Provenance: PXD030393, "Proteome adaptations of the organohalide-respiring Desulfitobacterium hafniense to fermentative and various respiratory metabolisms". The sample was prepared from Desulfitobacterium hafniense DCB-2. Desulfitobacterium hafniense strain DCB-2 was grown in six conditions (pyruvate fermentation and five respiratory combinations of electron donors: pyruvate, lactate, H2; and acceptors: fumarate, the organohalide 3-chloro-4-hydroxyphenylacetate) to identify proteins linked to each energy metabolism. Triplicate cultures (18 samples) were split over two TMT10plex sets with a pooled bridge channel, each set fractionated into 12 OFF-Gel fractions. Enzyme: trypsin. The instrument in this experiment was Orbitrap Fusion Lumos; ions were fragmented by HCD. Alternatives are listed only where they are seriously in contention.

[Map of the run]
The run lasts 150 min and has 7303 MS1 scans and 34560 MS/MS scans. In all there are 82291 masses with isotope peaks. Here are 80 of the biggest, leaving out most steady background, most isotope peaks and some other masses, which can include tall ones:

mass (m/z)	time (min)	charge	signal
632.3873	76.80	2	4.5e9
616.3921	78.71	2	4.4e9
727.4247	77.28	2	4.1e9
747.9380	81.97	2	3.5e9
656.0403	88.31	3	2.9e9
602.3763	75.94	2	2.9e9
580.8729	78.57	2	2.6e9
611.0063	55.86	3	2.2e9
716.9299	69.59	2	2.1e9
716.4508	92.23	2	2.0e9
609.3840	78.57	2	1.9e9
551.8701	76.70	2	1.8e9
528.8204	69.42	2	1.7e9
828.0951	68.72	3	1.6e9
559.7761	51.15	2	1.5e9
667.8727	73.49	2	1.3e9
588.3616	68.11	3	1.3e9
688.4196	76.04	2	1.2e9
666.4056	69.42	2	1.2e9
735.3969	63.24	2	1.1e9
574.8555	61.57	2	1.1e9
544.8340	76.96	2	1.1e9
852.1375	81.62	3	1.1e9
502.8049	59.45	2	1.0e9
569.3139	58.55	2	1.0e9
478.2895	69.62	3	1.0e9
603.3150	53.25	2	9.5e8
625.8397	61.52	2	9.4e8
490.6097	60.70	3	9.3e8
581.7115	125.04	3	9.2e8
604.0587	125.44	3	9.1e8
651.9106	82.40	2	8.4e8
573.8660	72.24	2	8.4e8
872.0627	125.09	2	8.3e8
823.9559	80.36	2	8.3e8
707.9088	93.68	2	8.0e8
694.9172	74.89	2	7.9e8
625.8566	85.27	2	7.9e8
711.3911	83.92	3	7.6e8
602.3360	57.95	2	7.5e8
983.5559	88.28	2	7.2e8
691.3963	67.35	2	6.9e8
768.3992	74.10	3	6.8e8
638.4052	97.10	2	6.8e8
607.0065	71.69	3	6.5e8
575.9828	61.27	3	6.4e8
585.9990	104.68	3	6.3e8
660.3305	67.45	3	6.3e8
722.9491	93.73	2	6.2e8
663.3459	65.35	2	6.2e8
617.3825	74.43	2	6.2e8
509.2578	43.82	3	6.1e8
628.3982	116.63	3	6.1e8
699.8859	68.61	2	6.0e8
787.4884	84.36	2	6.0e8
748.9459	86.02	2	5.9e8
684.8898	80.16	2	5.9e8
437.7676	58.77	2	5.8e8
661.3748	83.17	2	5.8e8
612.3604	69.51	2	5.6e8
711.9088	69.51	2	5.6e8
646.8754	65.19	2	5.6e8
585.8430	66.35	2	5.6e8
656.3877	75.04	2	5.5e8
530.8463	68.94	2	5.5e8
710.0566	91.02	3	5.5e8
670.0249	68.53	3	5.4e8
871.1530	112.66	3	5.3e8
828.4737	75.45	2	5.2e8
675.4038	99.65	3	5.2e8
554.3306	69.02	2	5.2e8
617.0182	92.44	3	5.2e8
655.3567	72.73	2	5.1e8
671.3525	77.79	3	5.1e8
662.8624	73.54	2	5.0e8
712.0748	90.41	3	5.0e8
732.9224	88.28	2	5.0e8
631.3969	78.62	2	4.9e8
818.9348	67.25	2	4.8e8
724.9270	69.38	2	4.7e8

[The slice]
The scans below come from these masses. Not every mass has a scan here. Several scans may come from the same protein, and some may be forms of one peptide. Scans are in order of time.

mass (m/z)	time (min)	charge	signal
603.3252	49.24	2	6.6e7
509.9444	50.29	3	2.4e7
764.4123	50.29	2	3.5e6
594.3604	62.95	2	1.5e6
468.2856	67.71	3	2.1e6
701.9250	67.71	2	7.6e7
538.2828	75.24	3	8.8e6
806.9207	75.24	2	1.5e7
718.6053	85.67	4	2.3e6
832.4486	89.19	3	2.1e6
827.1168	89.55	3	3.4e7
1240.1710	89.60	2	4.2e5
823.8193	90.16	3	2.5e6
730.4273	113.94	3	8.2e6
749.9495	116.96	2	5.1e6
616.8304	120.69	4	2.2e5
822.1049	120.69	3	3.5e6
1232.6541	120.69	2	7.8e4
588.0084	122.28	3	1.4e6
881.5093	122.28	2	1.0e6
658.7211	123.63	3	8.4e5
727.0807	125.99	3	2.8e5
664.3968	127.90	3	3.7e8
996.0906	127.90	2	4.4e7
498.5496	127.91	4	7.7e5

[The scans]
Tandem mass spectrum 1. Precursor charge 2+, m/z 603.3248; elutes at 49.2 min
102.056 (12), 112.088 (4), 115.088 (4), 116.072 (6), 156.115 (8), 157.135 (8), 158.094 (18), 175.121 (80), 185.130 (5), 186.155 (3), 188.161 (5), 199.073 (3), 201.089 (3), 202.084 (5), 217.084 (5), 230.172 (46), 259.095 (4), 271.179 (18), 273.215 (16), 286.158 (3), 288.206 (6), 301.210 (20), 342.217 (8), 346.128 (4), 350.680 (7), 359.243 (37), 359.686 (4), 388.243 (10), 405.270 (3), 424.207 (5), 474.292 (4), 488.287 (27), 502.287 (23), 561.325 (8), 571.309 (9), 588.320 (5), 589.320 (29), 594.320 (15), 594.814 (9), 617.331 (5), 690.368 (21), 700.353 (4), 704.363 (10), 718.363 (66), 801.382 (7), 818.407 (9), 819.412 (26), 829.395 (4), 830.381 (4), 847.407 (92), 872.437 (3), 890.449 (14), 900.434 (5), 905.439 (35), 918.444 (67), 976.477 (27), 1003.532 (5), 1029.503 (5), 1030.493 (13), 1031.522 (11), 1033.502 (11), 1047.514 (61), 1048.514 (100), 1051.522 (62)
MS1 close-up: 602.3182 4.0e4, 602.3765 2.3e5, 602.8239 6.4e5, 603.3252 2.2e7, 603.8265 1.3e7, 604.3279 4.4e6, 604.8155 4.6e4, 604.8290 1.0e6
Labelled peaks: 847.407 -> b6, 175.121 -> y1, 918.444 -> b7, 718.363 -> b5, 230.172 -> tag ion, 359.243 -> y3, 905.439 -> y8, 589.320 -> b4, 488.287 -> y4, 819.412 -> a6, 502.287 -> b3, 690.368 -> a5, 301.210 -> b1, 158.094 -> y1-NH3, 271.179 -> y2-NH3, 273.215 -> a1, 594.320 -> precursor-H2O^2+, 890.449 -> a7, 102.056 -> imm(E), 1031.522 -> b8, 704.363 -> y6, 388.243 -> b2, 594.814 -> precursor-NH3^2+, 818.407 -> y7, 571.309 -> b4-H2O, 561.325 -> a4, 157.135 -> int AL-CO, 342.217 -> y3-NH3, 801.382 -> y7-NH3, 288.206 -> y2, 900.434 -> b7-H2O, 617.331 -> y5, 1003.532 -> a8, 202.084 -> int SN, 185.130 -> int AL, 217.084 -> int SE, 346.128 -> int SEE, 829.395 -> b6-H2O, 112.088 -> imm(R-NH3), 474.292 -> a3, 700.353 -> b5-H2O, 830.381 -> b6-NH3, 259.095 -> int EE, 199.073 -> int SE-H2O, 201.089 -> int EA
Likeliest peptide: (tmt)-ASNSEEALR - confident, 99%
Source protein: Large ribosomal subunit assembly factor BipA (bipA, B8FWE0)

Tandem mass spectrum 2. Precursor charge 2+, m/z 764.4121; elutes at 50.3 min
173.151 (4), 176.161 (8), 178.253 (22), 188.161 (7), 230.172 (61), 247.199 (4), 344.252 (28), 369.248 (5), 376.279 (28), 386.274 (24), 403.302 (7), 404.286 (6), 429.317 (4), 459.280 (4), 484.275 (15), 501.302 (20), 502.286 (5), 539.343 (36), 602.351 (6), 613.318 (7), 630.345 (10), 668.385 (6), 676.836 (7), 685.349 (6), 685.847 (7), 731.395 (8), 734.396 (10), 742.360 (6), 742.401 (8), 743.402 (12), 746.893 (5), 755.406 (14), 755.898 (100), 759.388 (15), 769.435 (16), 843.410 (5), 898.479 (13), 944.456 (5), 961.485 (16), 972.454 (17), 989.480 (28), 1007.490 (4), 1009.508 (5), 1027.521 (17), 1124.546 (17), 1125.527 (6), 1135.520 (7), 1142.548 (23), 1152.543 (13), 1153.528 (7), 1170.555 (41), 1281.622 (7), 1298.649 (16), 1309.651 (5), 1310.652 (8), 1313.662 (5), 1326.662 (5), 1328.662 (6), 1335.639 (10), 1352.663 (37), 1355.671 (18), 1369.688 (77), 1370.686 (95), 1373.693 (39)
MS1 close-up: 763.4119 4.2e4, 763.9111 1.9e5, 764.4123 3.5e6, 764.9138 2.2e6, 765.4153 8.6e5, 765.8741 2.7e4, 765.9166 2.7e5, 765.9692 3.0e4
Labelled peaks: 755.898 -> precursor-NH3^2+, 230.172 -> tag ion, 539.343 -> y2, 376.279 -> y1, 989.480 -> b6, 386.274 -> b1, 1142.548 -> y7, 501.302 -> b2, 1124.546 -> y7-H2O, 972.454 -> b6-NH3, 1027.521 -> y6, 961.485 -> a6, 769.435 -> y4, 484.275 -> b2-NH3, 759.388 -> b4, 755.406 -> precursor-H2O^2+, 1152.543 -> b7, 898.479 -> y5, 630.345 -> b3, 731.395 -> a4, 1135.520 -> b7-NH3, 613.318 -> b3-NH3, 602.351 -> a3, 668.385 -> y3, 742.360 -> b4-NH3, 1125.527 -> y7-NH3, 1009.508 -> y6-H2O, 843.410 -> b5-NH3
Likeliest peptide: (tmt)-RDEETEYK(tmt) - confident, 99%
Source protein: ATPase AAA-2 domain protein (Dhaf_0389, B8G1T3)

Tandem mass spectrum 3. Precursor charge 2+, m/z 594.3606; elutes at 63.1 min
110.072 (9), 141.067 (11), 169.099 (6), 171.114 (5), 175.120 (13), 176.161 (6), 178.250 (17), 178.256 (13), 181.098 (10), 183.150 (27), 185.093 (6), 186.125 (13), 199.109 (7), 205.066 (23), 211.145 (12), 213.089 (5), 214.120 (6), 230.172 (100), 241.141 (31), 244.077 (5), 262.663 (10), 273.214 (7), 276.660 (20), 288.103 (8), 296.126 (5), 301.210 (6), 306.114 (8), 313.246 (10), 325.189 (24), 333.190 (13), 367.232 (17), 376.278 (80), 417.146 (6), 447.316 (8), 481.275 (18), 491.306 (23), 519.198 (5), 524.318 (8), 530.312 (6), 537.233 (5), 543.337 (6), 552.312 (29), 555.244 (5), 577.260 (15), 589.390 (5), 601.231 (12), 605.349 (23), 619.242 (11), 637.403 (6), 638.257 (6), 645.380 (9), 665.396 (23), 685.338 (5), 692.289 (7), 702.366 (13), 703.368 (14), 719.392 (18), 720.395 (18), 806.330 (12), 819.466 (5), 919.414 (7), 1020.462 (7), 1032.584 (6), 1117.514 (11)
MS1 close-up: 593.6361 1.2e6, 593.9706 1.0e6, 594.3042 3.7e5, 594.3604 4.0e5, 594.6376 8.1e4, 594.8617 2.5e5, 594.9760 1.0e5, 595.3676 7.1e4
Labelled peaks: 230.172 -> tag ion, 376.278 -> y1, 491.306 -> y2, 645.380 -> y4, 273.214 -> a1, 301.210 -> b1, 543.337 -> b3, 530.312 -> y3-H2O
Likeliest peptide: (tmt)-AIEPGDK(tmt) - probable, 90%
Source protein: Diguanylate cyclase (Dhaf_1716, B8FPU8)

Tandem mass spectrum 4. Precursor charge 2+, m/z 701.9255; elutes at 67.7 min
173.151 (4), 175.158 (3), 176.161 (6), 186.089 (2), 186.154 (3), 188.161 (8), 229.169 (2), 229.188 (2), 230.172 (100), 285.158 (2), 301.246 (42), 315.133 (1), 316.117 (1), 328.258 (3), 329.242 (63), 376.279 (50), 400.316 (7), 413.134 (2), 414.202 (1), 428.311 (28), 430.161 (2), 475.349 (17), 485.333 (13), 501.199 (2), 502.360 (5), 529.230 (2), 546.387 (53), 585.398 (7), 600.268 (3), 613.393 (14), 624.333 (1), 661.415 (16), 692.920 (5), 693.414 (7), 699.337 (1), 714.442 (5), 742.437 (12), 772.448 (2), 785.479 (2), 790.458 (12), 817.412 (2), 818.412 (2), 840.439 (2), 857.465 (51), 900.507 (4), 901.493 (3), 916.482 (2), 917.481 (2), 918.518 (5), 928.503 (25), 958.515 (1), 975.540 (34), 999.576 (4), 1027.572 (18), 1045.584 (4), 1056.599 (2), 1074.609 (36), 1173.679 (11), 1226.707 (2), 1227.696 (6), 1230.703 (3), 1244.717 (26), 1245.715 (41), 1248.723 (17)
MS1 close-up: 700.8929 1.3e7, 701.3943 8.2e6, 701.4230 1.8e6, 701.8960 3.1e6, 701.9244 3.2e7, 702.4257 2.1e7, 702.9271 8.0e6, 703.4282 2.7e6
Labelled peaks: 230.172 -> tag ion, 329.242 -> b1, 546.387 -> y3, 857.465 -> b6, 376.279 -> y1, 301.246 -> a1, 1074.609 -> y8, 975.540 -> y7, 428.311 -> b2, 928.503 -> b7, 1027.572 -> b8, 475.349 -> y2, 661.415 -> y4, 613.393 -> b4, 485.333 -> b3, 790.458 -> y5, 742.437 -> b5, 585.398 -> a4, 400.316 -> a2, 693.414 -> precursor-NH3^2+, 714.442 -> a5, 918.518 -> y6, 692.920 -> precursor-H2O^2+, 900.507 -> y6-H2O, 999.576 -> a8, 901.493 -> y6-NH3, 772.448 -> y5-H2O, 186.089 -> int GQ, 285.158 -> int VGQ, 430.161 -> int GQED, 840.439 -> b6-NH3, 1056.599 -> y8-H2O, 315.133 -> int GQE, 316.117 -> int EDA, 414.202 -> int VGQE, 958.515 -> y7-NH3
Likeliest peptide: (tmt)-VVGQEDAVK(tmt) - confident, 99%
Source protein: ATPase AAA-2 domain protein (Dhaf_0389, B8G1T3)

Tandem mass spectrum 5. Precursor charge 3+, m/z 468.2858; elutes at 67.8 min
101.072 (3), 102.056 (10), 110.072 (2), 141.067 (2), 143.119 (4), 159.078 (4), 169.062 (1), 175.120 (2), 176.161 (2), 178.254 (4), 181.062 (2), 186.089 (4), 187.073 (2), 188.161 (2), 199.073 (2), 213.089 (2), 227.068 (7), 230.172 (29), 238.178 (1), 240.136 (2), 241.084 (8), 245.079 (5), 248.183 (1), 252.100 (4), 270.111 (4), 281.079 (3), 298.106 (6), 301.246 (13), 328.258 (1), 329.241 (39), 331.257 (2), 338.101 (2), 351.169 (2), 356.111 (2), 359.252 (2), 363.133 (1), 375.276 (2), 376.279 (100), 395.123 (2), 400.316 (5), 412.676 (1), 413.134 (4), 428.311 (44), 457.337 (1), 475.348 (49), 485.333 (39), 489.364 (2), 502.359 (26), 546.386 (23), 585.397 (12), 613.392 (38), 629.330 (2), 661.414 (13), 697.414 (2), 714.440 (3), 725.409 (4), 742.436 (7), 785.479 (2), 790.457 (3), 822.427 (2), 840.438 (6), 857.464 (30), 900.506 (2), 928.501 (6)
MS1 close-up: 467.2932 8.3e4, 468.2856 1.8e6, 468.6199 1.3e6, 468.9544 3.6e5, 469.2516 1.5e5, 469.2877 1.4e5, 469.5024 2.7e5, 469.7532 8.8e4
The same neutral mass as scan 4, at another charge and at about the same time. Recurring here: scan 4's b5, b6, b7, y1, y2, y3, y4 and y5.
Labelled peaks: 376.279 -> y1, 475.348 -> y2, 428.311 -> b2, 329.241 -> b1, 485.333 -> b3, 613.392 -> b4, 857.464 -> b6, 230.172 -> tag ion, 546.386 -> y3, 301.246 -> a1, 661.414 -> y4, 585.397 -> a4, 102.056 -> imm(E), 227.068 -> int ED-H2O, 742.436 -> b5, 928.501 -> b7, 840.438 -> b6-NH3, 245.079 -> int ED, 400.316 -> a2, 186.089 -> int GQ, 159.078 -> int DA-CO, 725.409 -> b5-NH3, 790.457 -> y5, 714.440 -> a5, 101.072 -> imm(Q), 187.073 -> int DA, 359.252 -> y1-NH3, 900.506 -> y6-H2O, 457.337 -> a3, 238.178 -> y2^2+
Likeliest peptide: (tmt)-VVGQEDAVK(tmt) - confident, 99%
Source protein: ATPase AAA-2 domain protein (Dhaf_0389, B8G1T3)

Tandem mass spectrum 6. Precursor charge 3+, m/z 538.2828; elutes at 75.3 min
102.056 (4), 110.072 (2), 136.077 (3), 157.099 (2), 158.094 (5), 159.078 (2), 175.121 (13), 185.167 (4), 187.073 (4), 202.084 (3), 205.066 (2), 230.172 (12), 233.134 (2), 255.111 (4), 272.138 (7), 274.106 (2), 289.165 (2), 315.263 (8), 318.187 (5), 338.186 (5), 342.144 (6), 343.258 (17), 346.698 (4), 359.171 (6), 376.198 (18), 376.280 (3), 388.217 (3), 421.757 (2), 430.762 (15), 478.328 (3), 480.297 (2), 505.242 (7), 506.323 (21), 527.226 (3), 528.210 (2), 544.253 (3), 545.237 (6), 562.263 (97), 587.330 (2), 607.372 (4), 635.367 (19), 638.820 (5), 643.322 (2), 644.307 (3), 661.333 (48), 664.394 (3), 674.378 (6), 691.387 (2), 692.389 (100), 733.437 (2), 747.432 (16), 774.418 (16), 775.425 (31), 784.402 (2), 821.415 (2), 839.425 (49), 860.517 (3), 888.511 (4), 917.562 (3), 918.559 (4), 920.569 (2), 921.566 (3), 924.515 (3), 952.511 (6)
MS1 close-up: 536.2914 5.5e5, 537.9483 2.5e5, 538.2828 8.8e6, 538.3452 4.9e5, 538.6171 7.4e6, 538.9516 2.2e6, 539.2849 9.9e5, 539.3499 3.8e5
Labelled peaks: 692.389 -> b4, 562.263 -> y5, 839.425 -> b5, 661.333 -> y6, 775.425 -> b5-CH4SO, 506.323 -> b2, 635.367 -> b3, 376.198 -> y3, 343.258 -> b1, 774.418 -> y7, 175.121 -> y1, 230.172 -> tag ion, 315.263 -> a1, 505.242 -> y4, 272.138 -> y2-NH3, 359.171 -> y3-NH3, 674.378 -> b4-H2O, 545.237 -> y5-NH3, 952.511 -> b6, 158.094 -> y1-NH3, 607.372 -> a3, 187.073 -> int EG, 102.056 -> imm(E), 888.511 -> b6-CH4SO, 544.253 -> y5-H2O, 136.077 -> imm(Y), 924.515 -> a6, 202.084 -> int SN, 478.328 -> a2, 644.307 -> y6-NH3, 664.394 -> a4, 289.165 -> y2, 159.078 -> int EG-CO, 821.415 -> b5-H2O, 274.106 -> int GES, 643.322 -> y6-H2O, 205.066 -> int GM(ox), 157.099 -> int VG
Likeliest peptide: (tmt)-IYEGM(ox)IVGESNR - confident, 99%
Source protein: Large ribosomal subunit assembly factor BipA (bipA, B8FWE0)

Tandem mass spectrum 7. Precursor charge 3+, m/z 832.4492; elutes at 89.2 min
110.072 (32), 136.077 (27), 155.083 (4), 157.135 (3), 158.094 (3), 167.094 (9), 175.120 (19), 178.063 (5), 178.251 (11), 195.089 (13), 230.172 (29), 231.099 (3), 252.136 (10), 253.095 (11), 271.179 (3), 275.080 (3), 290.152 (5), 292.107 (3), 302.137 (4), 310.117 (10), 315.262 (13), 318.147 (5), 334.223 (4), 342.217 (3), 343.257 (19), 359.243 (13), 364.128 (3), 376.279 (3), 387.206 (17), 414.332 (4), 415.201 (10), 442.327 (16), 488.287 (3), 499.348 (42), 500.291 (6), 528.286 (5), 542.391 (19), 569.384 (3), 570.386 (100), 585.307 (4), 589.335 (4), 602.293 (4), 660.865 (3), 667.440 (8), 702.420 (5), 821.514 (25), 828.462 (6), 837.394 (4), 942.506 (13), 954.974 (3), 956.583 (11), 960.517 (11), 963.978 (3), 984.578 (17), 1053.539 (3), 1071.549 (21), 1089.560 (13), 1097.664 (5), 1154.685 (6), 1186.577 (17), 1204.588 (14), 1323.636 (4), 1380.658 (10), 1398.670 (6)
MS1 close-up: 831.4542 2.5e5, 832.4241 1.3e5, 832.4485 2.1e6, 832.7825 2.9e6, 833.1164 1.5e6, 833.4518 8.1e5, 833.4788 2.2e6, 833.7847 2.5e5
Labelled peaks: -
Likeliest peptide: unassigned

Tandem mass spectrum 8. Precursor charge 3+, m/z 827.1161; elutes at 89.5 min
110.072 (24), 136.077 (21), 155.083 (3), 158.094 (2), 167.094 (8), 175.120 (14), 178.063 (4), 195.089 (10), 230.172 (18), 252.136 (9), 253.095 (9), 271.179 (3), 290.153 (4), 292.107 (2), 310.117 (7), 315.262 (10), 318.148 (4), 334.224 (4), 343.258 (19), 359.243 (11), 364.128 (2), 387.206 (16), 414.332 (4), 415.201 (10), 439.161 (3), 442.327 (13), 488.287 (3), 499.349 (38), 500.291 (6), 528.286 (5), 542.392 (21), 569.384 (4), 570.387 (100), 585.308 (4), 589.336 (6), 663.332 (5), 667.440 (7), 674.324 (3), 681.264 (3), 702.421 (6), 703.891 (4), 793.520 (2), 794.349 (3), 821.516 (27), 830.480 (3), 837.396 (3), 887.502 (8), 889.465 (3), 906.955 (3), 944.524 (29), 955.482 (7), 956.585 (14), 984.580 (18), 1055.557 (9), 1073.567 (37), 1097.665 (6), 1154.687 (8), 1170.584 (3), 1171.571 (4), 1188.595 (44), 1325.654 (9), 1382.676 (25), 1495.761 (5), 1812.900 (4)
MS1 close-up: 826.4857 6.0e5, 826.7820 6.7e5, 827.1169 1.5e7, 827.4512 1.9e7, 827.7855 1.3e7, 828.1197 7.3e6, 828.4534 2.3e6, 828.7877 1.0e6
Labelled peaks: 570.387 -> b4, 1188.595 -> y11, 499.349 -> b3, 1073.567 -> y10, 944.524 -> y9, 821.516 -> b7, 1382.676 -> y13, 110.072 -> imm(H), 136.077 -> imm(Y), 542.392 -> a4, 343.258 -> b1, 984.580 -> b8, 230.172 -> tag ion, 175.120 -> y1, 956.585 -> a8, 442.327 -> b2, 359.243 -> y3, 195.089 -> int GH, 415.201 -> int PPGY, 315.262 -> a1, 1325.654 -> y12, 252.136 -> int PPG, 253.095 -> int HD, 1055.557 -> y10-H2O, 167.094 -> int GH-CO, 1154.687 -> b10, 887.502 -> y8, 310.117 -> int GHD, 955.482 -> y18^2+, 667.440 -> b5, 589.336 -> y5, 702.421 -> y6, 1097.665 -> b9, 1495.761 -> y14, 663.332 -> y12^2+, 528.286 -> y10-H2O^2+, 318.148 -> int PGY, 585.308 -> int PPGYIG, 703.891 -> b12^2+, 1171.571 -> y11-NH3, 1812.900 -> y17, 414.332 -> a2, 906.955 -> y17^2+, 488.287 -> y4, 830.480 -> y7, 889.465 -> b16^2+, 155.083 -> int PG, 271.179 -> y2-NH3, 1170.584 -> y11-H2O, 439.161 -> int GHDE, 793.520 -> a7, 158.094 -> y1-NH3
Likeliest peptide: (tmt)-LVGAPPGYIGHDEGGQLTEAIR - confident, 99%
Source protein: ATPase AAA-2 domain protein (Dhaf_0389, B8G1T3)

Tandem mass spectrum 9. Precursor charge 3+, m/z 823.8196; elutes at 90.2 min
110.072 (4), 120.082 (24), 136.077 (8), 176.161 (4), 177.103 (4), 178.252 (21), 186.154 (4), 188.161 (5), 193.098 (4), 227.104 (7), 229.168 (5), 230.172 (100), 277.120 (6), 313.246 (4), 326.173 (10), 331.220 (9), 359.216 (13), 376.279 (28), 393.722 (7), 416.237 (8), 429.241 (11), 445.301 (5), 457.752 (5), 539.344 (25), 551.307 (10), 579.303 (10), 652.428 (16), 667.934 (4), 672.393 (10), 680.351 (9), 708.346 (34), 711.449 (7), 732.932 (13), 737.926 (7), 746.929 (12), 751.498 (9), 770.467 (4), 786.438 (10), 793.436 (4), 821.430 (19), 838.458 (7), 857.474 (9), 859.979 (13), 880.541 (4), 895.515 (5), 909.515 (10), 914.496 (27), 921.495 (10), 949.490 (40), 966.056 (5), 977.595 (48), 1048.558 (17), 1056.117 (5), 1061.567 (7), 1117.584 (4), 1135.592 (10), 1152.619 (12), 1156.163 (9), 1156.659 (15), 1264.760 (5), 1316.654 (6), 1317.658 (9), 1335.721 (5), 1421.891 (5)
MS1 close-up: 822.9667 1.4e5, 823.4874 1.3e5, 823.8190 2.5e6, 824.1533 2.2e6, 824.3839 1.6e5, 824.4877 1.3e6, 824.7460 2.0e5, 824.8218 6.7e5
Labelled peaks: 230.172 -> tag ion, 977.595 -> y6, 949.490 -> b6, 708.346 -> b4, 376.279 -> y1, 539.344 -> y2, 821.430 -> b5, 1048.558 -> b7, 652.428 -> y3, 359.216 -> b1, 859.979 -> b11^2+, 746.929 -> b9^2+, 579.303 -> b3, 326.173 -> int PEV, 909.515 -> b12^2+, 551.307 -> a3, 1135.592 -> b8, 921.495 -> a6, 751.498 -> y4, 331.220 -> a1, 680.351 -> a4, 136.077 -> imm(Y), 416.237 -> b2, 227.104 -> int PE, 737.926 -> b9-H2O^2+, 711.449 -> y8^2+, 1421.891 -> y8, 445.301 -> int SK(tmt), 966.056 -> b13^2+, 1056.117 -> y14^2+, 880.541 -> y5, 1117.584 -> b8-H2O, 793.436 -> a5, 667.934 -> y7^2+
Likeliest peptide: (tmt)-EGYELQVSK(tmt)PEVIYK(tmt) - confident, 99%
Source protein: Large ribosomal subunit assembly factor BipA (bipA, B8FWE0)

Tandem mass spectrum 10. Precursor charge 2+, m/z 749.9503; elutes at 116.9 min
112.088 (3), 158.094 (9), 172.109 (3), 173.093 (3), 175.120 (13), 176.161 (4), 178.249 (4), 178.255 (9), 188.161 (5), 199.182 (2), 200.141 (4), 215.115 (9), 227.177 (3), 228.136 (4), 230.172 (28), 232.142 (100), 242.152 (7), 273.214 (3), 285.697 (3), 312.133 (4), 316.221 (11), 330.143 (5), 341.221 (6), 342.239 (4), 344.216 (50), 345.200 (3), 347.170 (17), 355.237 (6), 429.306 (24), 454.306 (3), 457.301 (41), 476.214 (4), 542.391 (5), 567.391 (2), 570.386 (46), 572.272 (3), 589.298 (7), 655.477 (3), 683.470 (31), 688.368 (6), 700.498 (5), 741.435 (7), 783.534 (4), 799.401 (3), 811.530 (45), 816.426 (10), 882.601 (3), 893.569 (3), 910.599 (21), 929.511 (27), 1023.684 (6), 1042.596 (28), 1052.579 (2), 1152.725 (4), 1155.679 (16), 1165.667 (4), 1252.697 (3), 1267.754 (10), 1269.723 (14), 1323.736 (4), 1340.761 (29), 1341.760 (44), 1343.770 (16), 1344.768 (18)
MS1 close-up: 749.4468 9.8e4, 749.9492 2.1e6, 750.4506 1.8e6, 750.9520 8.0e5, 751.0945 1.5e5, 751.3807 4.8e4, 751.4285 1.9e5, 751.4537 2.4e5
Labelled peaks: 232.142 -> y2, 344.216 -> b1, 570.386 -> b3, 811.530 -> b5, 457.301 -> b2, 683.470 -> b4, 230.172 -> tag ion, 1042.596 -> y9, 929.511 -> y8, 429.306 -> a2, 910.599 -> b6, 347.170 -> y3, 1155.679 -> y10, 175.120 -> y1, 316.221 -> a1, 1267.754 -> b9, 816.426 -> y7, 158.094 -> y1-NH3, 215.115 -> y2-NH3, 242.152 -> int LQ, 741.435 -> precursor-NH3^2+, 589.298 -> y5, 688.368 -> y6, 355.237 -> int LLQ, 1023.684 -> b7, 341.221 -> int LQV, 542.391 -> a3, 330.143 -> y3-NH3, 783.534 -> a5, 476.214 -> y4, 228.136 -> int QV, 200.141 -> int QV-CO, 1152.725 -> b8, 454.306 -> int LLQV, 655.477 -> a4, 799.401 -> y7-NH3, 112.088 -> imm(R-NH3), 227.177 -> int IL, 893.569 -> b6-NH3, 882.601 -> a6, 572.272 -> y5-NH3, 199.182 -> int IL-CO
Likeliest peptide: (tmt)-NILLQVLEDGR - confident, 99%
Source protein: ATPase AAA-2 domain protein (Dhaf_0389, B8G1T3)

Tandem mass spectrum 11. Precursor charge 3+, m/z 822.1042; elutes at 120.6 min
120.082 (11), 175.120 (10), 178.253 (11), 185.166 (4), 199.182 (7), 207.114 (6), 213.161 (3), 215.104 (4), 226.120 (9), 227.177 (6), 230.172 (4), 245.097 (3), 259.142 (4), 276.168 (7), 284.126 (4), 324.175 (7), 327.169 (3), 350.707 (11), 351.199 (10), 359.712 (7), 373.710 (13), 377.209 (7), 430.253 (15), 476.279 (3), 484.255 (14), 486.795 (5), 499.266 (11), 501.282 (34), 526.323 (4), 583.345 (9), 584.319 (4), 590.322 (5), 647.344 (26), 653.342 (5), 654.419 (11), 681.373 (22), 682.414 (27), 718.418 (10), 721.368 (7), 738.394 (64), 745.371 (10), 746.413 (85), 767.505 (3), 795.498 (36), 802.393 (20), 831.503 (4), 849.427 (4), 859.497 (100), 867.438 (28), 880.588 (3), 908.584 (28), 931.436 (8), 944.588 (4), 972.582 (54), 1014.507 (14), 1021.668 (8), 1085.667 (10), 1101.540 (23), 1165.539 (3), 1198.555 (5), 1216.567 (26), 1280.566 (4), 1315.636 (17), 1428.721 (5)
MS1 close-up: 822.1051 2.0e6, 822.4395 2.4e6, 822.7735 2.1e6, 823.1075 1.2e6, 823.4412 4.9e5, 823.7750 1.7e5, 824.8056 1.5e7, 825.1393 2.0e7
Labelled peaks: 859.497 -> b6, 746.413 -> b5, 738.394 -> y7-CH4SO, 972.582 -> b7, 795.498 -> b6-CH4SO, 501.282 -> y4, 867.438 -> y8-CH4SO, 908.584 -> b7-CH4SO, 682.414 -> b5-CH4SO, 647.344 -> b4, 1216.567 -> y11-CH4SO, 1101.540 -> y10-CH4SO, 681.373 -> y6-CH4SO, 802.393 -> y7, 1315.636 -> y12-CH4SO, 484.255 -> y4-NH3, 1014.507 -> y9-CH4SO, 120.082 -> imm(F), 718.418 -> a5, 745.371 -> y6, 175.120 -> y1, 1085.667 -> b8, 583.345 -> b4-CH4SO, 226.120 -> int PQ, 1021.668 -> b8-CH4SO, 931.436 -> y8, 199.182 -> int LL-CO, 276.168 -> y2, 377.209 -> b1, 227.177 -> int LL, 1428.721 -> y13-CH4SO, 590.322 -> b3, 284.126 -> int EGP, 230.172 -> tag ion, 526.323 -> b3-CH4SO, 1280.566 -> y11, 185.166 -> int VL-CO, 259.142 -> y2-NH3, 215.104 -> int VD, 584.319 -> y5-CH4SO, 831.503 -> a6, 944.588 -> a7, 476.279 -> b2, 1165.539 -> y10, 245.097 -> int PM(ox), 213.161 -> int VL, 327.169 -> int PQT
Likeliest peptide: (tmt)-M(ox)VNGVLLIVDSFEGPM(ox)PQTR - confident, 99%
Source protein: Large ribosomal subunit assembly factor BipA (bipA, B8FWE0)

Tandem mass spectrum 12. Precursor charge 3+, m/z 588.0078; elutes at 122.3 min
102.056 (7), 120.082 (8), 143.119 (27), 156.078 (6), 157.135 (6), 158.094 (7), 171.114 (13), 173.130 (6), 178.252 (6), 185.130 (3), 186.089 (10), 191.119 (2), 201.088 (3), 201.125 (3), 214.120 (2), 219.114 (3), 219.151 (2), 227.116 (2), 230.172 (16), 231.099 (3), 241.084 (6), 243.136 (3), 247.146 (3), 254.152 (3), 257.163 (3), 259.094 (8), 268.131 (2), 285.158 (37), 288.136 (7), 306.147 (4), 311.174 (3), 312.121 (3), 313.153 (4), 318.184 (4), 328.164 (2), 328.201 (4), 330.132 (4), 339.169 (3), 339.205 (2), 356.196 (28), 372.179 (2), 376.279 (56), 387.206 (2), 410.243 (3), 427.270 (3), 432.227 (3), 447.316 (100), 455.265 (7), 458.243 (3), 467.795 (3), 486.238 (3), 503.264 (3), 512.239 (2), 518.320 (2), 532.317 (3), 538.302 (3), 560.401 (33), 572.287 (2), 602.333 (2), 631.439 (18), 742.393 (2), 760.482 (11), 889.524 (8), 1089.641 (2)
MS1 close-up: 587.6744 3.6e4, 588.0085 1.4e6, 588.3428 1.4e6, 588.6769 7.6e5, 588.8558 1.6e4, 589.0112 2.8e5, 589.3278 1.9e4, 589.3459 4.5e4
Labelled peaks: 447.316 -> y2, 376.279 -> y1, 285.158 -> b3, 560.401 -> y3, 356.196 -> b4, 143.119 -> a2, 631.439 -> y4, 230.172 -> tag ion, 171.114 -> b2, 760.482 -> y5, 186.089 -> int NA, 889.524 -> y6, 259.094 -> int EE, 120.082 -> imm(F), 102.056 -> imm(E), 288.136 -> int FAS-H2O, 455.265 -> b5, 158.094 -> int NA-CO, 241.084 -> int EE-H2O, 157.135 -> int AL-CO, 173.130 -> int SI-CO, 330.132 -> int EEA, 306.147 -> int FAS, 328.201 -> a4, 318.184 -> int AVF, 219.114 -> int FA, 243.136 -> int IE, 185.130 -> int AL, 339.169 -> b4-NH3, 312.121 -> int EEA-H2O, 201.088 -> int EA, 247.146 -> int VF, 427.270 -> a5, 432.227 -> int NAVF, 201.125 -> int SI, 231.099 -> int EE-CO, 257.163 -> a3, 268.131 -> b3-NH3, 191.119 -> int FA-CO, 219.151 -> int VF-CO, 214.120 -> int VN, 602.333 -> b6, 1089.641 -> y8, 742.393 -> b8-H2O, 372.179 -> int IEE
Likeliest peptide: AVNAVFASIEEALAK(tmt) - confident, 99%
Source protein: Histone family protein DNA-binding protein (Dhaf_0135, B8FZC1)

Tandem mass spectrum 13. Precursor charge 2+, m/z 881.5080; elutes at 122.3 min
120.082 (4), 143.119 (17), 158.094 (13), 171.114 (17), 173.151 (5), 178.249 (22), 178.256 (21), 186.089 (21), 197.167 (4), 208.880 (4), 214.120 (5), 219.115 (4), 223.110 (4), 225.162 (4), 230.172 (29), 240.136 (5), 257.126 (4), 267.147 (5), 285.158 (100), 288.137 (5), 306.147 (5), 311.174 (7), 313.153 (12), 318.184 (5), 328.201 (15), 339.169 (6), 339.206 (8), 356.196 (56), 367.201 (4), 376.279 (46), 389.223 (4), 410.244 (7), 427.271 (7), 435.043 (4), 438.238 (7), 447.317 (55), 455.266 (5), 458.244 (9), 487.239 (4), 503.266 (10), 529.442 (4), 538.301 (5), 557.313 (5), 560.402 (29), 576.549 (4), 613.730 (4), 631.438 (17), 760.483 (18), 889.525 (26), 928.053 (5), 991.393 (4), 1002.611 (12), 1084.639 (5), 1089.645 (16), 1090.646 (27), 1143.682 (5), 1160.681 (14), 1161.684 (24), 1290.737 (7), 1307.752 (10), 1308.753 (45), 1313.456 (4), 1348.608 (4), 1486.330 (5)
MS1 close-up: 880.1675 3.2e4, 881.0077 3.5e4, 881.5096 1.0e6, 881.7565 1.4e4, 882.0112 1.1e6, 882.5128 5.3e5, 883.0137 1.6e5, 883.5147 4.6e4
The same neutral mass as scan 12, in a different charge state and at about the same time. Recurring here: scan 12's b5, y1, y2, y3, y4, y5, y6 and y8.
Labelled peaks: 285.158 -> b3, 356.196 -> b4, 447.317 -> y2, 376.279 -> y1, 560.402 -> y3, 230.172 -> tag ion, 889.525 -> y6, 186.089 -> int NA, 760.483 -> y5, 631.438 -> y4, 143.119 -> a2, 171.114 -> b2, 1089.645 -> y8, 328.201 -> a4, 1160.681 -> y9, 158.094 -> int NA-CO, 1002.611 -> y7, 1307.752 -> y10, 438.238 -> b5-NH3, 427.271 -> a5, 339.169 -> b4-NH3, 306.147 -> int FAS, 318.184 -> int AVF, 455.266 -> b5, 267.147 -> b3-H2O, 288.137 -> int FAS-H2O, 214.120 -> int VN, 120.082 -> imm(F), 219.115 -> int FA, 389.223 -> int AVFA
Likeliest peptide: AVNAVFASIEEALAK(tmt) - confident, 99%
Source protein: Histone family protein DNA-binding protein (Dhaf_0135, B8FZC1)

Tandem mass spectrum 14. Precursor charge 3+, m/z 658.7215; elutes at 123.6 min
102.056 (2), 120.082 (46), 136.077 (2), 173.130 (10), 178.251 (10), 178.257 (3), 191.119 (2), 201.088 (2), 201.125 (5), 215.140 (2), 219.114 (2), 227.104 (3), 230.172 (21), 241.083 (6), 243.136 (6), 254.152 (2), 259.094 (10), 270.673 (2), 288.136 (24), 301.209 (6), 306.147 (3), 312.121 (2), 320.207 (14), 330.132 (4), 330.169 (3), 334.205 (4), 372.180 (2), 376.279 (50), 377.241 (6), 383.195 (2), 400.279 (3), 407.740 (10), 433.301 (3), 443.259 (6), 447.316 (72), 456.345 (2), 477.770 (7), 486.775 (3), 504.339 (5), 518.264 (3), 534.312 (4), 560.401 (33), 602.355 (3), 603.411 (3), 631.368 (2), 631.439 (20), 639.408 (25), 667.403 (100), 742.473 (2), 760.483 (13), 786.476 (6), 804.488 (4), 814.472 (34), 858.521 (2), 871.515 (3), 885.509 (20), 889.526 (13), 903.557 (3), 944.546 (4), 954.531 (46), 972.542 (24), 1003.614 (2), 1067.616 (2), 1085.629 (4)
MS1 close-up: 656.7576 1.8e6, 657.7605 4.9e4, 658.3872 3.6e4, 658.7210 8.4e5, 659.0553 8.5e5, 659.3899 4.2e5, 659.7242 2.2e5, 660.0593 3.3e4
Against scan 12, the neutral mass is about 212.14 Da heavier. Shared peaks include scan 12's y1, y2, y3, y4, y5 and y6. Moved by the same mass: scan 12's b5 to 667.403, b6 to 814.472.
Labelled peaks: 667.403 -> b5, 447.316 -> y2, 376.279 -> y1, 120.082 -> imm(F), 954.531 -> b8-H2O, 814.472 -> b6, 560.401 -> y3, 639.408 -> a5, 288.136 -> int FAS-H2O, 972.542 -> b8, 230.172 -> tag ion, 885.509 -> b7, 631.439 -> y4, 889.526 -> y6, 760.483 -> y5, 259.094 -> int EE, 173.130 -> int SI-CO, 243.136 -> int IE, 301.209 -> b1, 786.476 -> a6, 241.083 -> int EE-H2O, 201.125 -> int SI, 1085.629 -> b9, 330.132 -> int EEA, 944.546 -> a8, 330.169 -> int SIE, 400.279 -> b2, 871.515 -> y6-H2O, 306.147 -> int FAS, 312.121 -> int EEA-H2O, 102.056 -> imm(E), 1067.616 -> b9-H2O, 201.088 -> int EA, 742.473 -> y5-H2O, 219.114 -> int FA, 215.140 -> int IE-CO, 191.119 -> int FA-CO, 372.180 -> int IEE
Likeliest peptide: (tmt)-AVN(-nh3)AVFASIEEALAK(tmt) - likely, 70%
Source protein: Histone family protein DNA-binding protein (Dhaf_0135, B8FZC1), if the peptide is right

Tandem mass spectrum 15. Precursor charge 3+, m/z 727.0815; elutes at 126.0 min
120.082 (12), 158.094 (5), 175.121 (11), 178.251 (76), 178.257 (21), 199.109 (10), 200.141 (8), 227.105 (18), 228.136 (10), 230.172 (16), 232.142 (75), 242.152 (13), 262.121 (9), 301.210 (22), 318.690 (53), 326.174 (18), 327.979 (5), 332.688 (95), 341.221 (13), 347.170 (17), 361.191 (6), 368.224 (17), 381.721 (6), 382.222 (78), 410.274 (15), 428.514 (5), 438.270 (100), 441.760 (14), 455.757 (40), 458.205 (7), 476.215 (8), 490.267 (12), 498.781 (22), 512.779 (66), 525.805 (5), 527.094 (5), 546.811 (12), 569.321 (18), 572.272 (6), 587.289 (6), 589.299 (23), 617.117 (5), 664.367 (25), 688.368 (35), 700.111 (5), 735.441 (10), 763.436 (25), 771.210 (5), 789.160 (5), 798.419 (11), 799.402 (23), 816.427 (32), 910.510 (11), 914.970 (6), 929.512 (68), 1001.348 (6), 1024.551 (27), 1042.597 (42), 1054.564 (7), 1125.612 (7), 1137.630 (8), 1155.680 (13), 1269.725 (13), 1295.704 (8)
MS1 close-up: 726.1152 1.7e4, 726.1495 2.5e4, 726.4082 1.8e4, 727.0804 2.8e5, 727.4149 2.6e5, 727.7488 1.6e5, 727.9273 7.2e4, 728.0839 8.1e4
Compared with scan 10, this peptide measures about 680.34 Da heavier. Recurring here: scan 10's y3, y4, y5, y6, y7, y8, y9 and y10. Moved by the same mass: that scan's b1 to 1024.551 (b7 here), b2 to 1137.630 (b8 here).
Labelled peaks: 438.270 -> b2, 332.688 -> b4^2+, 382.222 -> b5^2+, 232.142 -> y2, 929.512 -> y8, 512.779 -> b7^2+, 1042.597 -> y9, 455.757 -> b6^2+, 688.368 -> y6, 816.427 -> y7, 1024.551 -> b7, 763.436 -> b5, 664.367 -> b4, 799.402 -> y7-NH3, 589.299 -> y5, 301.210 -> b1, 326.174 -> int PEV, 227.105 -> int PE, 569.321 -> b8^2+, 347.170 -> y3, 230.172 -> tag ion, 410.274 -> a2, 242.152 -> int LQ, 1155.680 -> y10, 1269.725 -> y11, 341.221 -> int NIL, 120.082 -> imm(F), 175.121 -> y1, 798.419 -> y7-H2O, 910.510 -> b6, 735.441 -> a5, 199.109 -> int PE-CO, 228.136 -> int NI, 262.121 -> int FN, 1137.630 -> b8, 476.215 -> y4, 200.141 -> int NI-CO, 458.205 -> y4-H2O, 572.272 -> y5-NH3, 361.191 -> int VFN, 587.289 -> int PEVFN, 158.094 -> y1-NH3
Likeliest peptide: (tmt)-AHPEVFNILLQVLEDGR - confident, 99%
Source protein: ATPase AAA-2 domain protein (Dhaf_0389, B8G1T3)

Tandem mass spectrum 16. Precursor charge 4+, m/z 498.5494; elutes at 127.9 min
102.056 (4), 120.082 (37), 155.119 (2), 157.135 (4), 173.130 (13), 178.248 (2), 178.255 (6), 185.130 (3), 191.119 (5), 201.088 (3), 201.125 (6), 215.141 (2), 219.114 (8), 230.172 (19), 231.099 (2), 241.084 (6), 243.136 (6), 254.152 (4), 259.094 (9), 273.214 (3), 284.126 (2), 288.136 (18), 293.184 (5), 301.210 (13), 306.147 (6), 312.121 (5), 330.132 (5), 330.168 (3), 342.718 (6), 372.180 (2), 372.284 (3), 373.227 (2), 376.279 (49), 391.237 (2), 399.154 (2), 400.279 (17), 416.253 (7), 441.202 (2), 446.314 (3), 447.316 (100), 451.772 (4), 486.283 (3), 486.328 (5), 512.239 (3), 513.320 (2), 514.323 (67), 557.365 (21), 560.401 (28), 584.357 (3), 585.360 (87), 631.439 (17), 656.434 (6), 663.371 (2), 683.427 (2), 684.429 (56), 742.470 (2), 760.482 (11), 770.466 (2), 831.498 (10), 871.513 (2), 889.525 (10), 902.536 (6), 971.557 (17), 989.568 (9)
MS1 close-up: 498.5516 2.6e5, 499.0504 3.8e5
Compared with scan 12, the neutral mass is about 229.17 Da heavier. The peaks in common include that scan's y1, y2, y3, y4, y5 and y6. Shifted by that mass: that scan's b2 to 400.279, b3 to 514.323, b4 to 585.360, b5 to 684.429, b6 to 831.498.
Labelled peaks: 447.316 -> y2, 585.360 -> b4, 514.323 -> b3, 684.429 -> b5, 376.279 -> y1, 120.082 -> imm(F), 560.401 -> y3, 557.365 -> a4, 230.172 -> tag ion, 288.136 -> int FAS-H2O, 631.439 -> y4, 400.279 -> b2, 971.557 -> b8-H2O, 173.130 -> int SI-CO, 301.210 -> b1, 760.482 -> y5, 889.525 -> y6, 831.498 -> b6, 259.094 -> int EE, 989.568 -> b8, 219.114 -> int FA, 656.434 -> a5, 306.147 -> int FAS, 241.084 -> int EE-H2O, 902.536 -> b7, 243.136 -> int IE, 201.125 -> int SI, 330.132 -> int EEA, 486.328 -> a3, 312.121 -> int EEA-H2O, 191.119 -> int FA-CO, 102.056 -> imm(E), 157.135 -> int AL-CO, 273.214 -> a1, 185.130 -> int AL, 330.168 -> int SIE, 201.088 -> int EA, 372.284 -> a2, 742.470 -> y5-H2O, 215.141 -> int IE-CO, 231.099 -> int EE-CO, 871.513 -> y6-H2O, 372.180 -> int IEE
Likeliest peptide: (tmt)-AVNAVFASIEEALAK(tmt) - confident, 99%
Source protein: Histone family protein DNA-binding protein (Dhaf_0135, B8FZC1)

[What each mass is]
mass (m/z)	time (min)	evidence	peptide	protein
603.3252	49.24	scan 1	(tmt)-ASNSEEALR	bipA
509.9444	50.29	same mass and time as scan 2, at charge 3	(tmt)-RDEETEYK(tmt)	ATPase AAA-2 domain protein (B8G1T3)
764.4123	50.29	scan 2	(tmt)-RDEETEYK(tmt)	ATPase AAA-2 domain protein (B8G1T3)
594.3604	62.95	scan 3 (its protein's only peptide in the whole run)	(tmt)-AIEPGDK(tmt)	Diguanylate cyclase (B8FPU8) (rests on one peptide)
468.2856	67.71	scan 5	(tmt)-VVGQEDAVK(tmt)	ATPase AAA-2 domain protein (B8G1T3)
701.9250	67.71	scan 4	(tmt)-VVGQEDAVK(tmt)	ATPase AAA-2 domain protein (B8G1T3)
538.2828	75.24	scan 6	(tmt)-IYEGM(ox)IVGESNR	bipA
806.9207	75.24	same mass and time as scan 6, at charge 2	(tmt)-IYEGM(ox)IVGESNR	bipA
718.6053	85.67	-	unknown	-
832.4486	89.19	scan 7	unknown	-
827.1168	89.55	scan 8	(tmt)-LVGAPPGYIGHDEGGQLTEAIR	ATPase AAA-2 domain protein (B8G1T3)
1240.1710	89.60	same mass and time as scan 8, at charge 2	(tmt)-LVGAPPGYIGHDEGGQLTEAIR	ATPase AAA-2 domain protein (B8G1T3)
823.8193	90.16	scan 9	(tmt)-EGYELQVSK(tmt)PEVIYK(tmt)	bipA
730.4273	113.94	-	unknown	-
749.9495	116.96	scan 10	(tmt)-NILLQVLEDGR	ATPase AAA-2 domain protein (B8G1T3)
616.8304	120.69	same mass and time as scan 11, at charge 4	(tmt)-M(ox)VNGVLLIVDSFEGPM(ox)PQTR	bipA
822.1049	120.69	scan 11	(tmt)-M(ox)VNGVLLIVDSFEGPM(ox)PQTR	bipA
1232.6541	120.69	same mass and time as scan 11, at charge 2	(tmt)-M(ox)VNGVLLIVDSFEGPM(ox)PQTR	bipA
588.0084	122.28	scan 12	AVNAVFASIEEALAK(tmt)	Histone family protein DNA-binding protein (B8FZC1)
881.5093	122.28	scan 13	AVNAVFASIEEALAK(tmt)	Histone family protein DNA-binding protein (B8FZC1)
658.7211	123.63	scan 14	(tmt)-AVN(-nh3)AVFASIEEALAK(tmt) (uncertain)	Histone family protein DNA-binding protein (B8FZC1), if the peptide is right
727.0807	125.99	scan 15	(tmt)-AHPEVFNILLQVLEDGR	ATPase AAA-2 domain protein (B8G1T3)
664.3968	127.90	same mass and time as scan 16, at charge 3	(tmt)-AVNAVFASIEEALAK(tmt)	Histone family protein DNA-binding protein (B8FZC1)
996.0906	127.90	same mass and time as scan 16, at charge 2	(tmt)-AVNAVFASIEEALAK(tmt)	Histone family protein DNA-binding protein (B8FZC1)
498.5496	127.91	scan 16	(tmt)-AVNAVFASIEEALAK(tmt)	Histone family protein DNA-binding protein (B8FZC1)

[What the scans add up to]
- Scans 1, 6, 9 and 11: 4 peptides of Large ribosomal subunit assembly factor BipA (bipA, B8FWE0). These scans cover residues 92-111, 377-391, 518-529 and 548-556 of its 610 residues.
- Scans 2, 4, 5, 8, 10 and 15: 5 peptides of ATPase AAA-2 domain protein (Dhaf_0389, B8G1T3). These scans cover residues 518-526, 594-615, 630-646 and 684-691 of its 826 residues.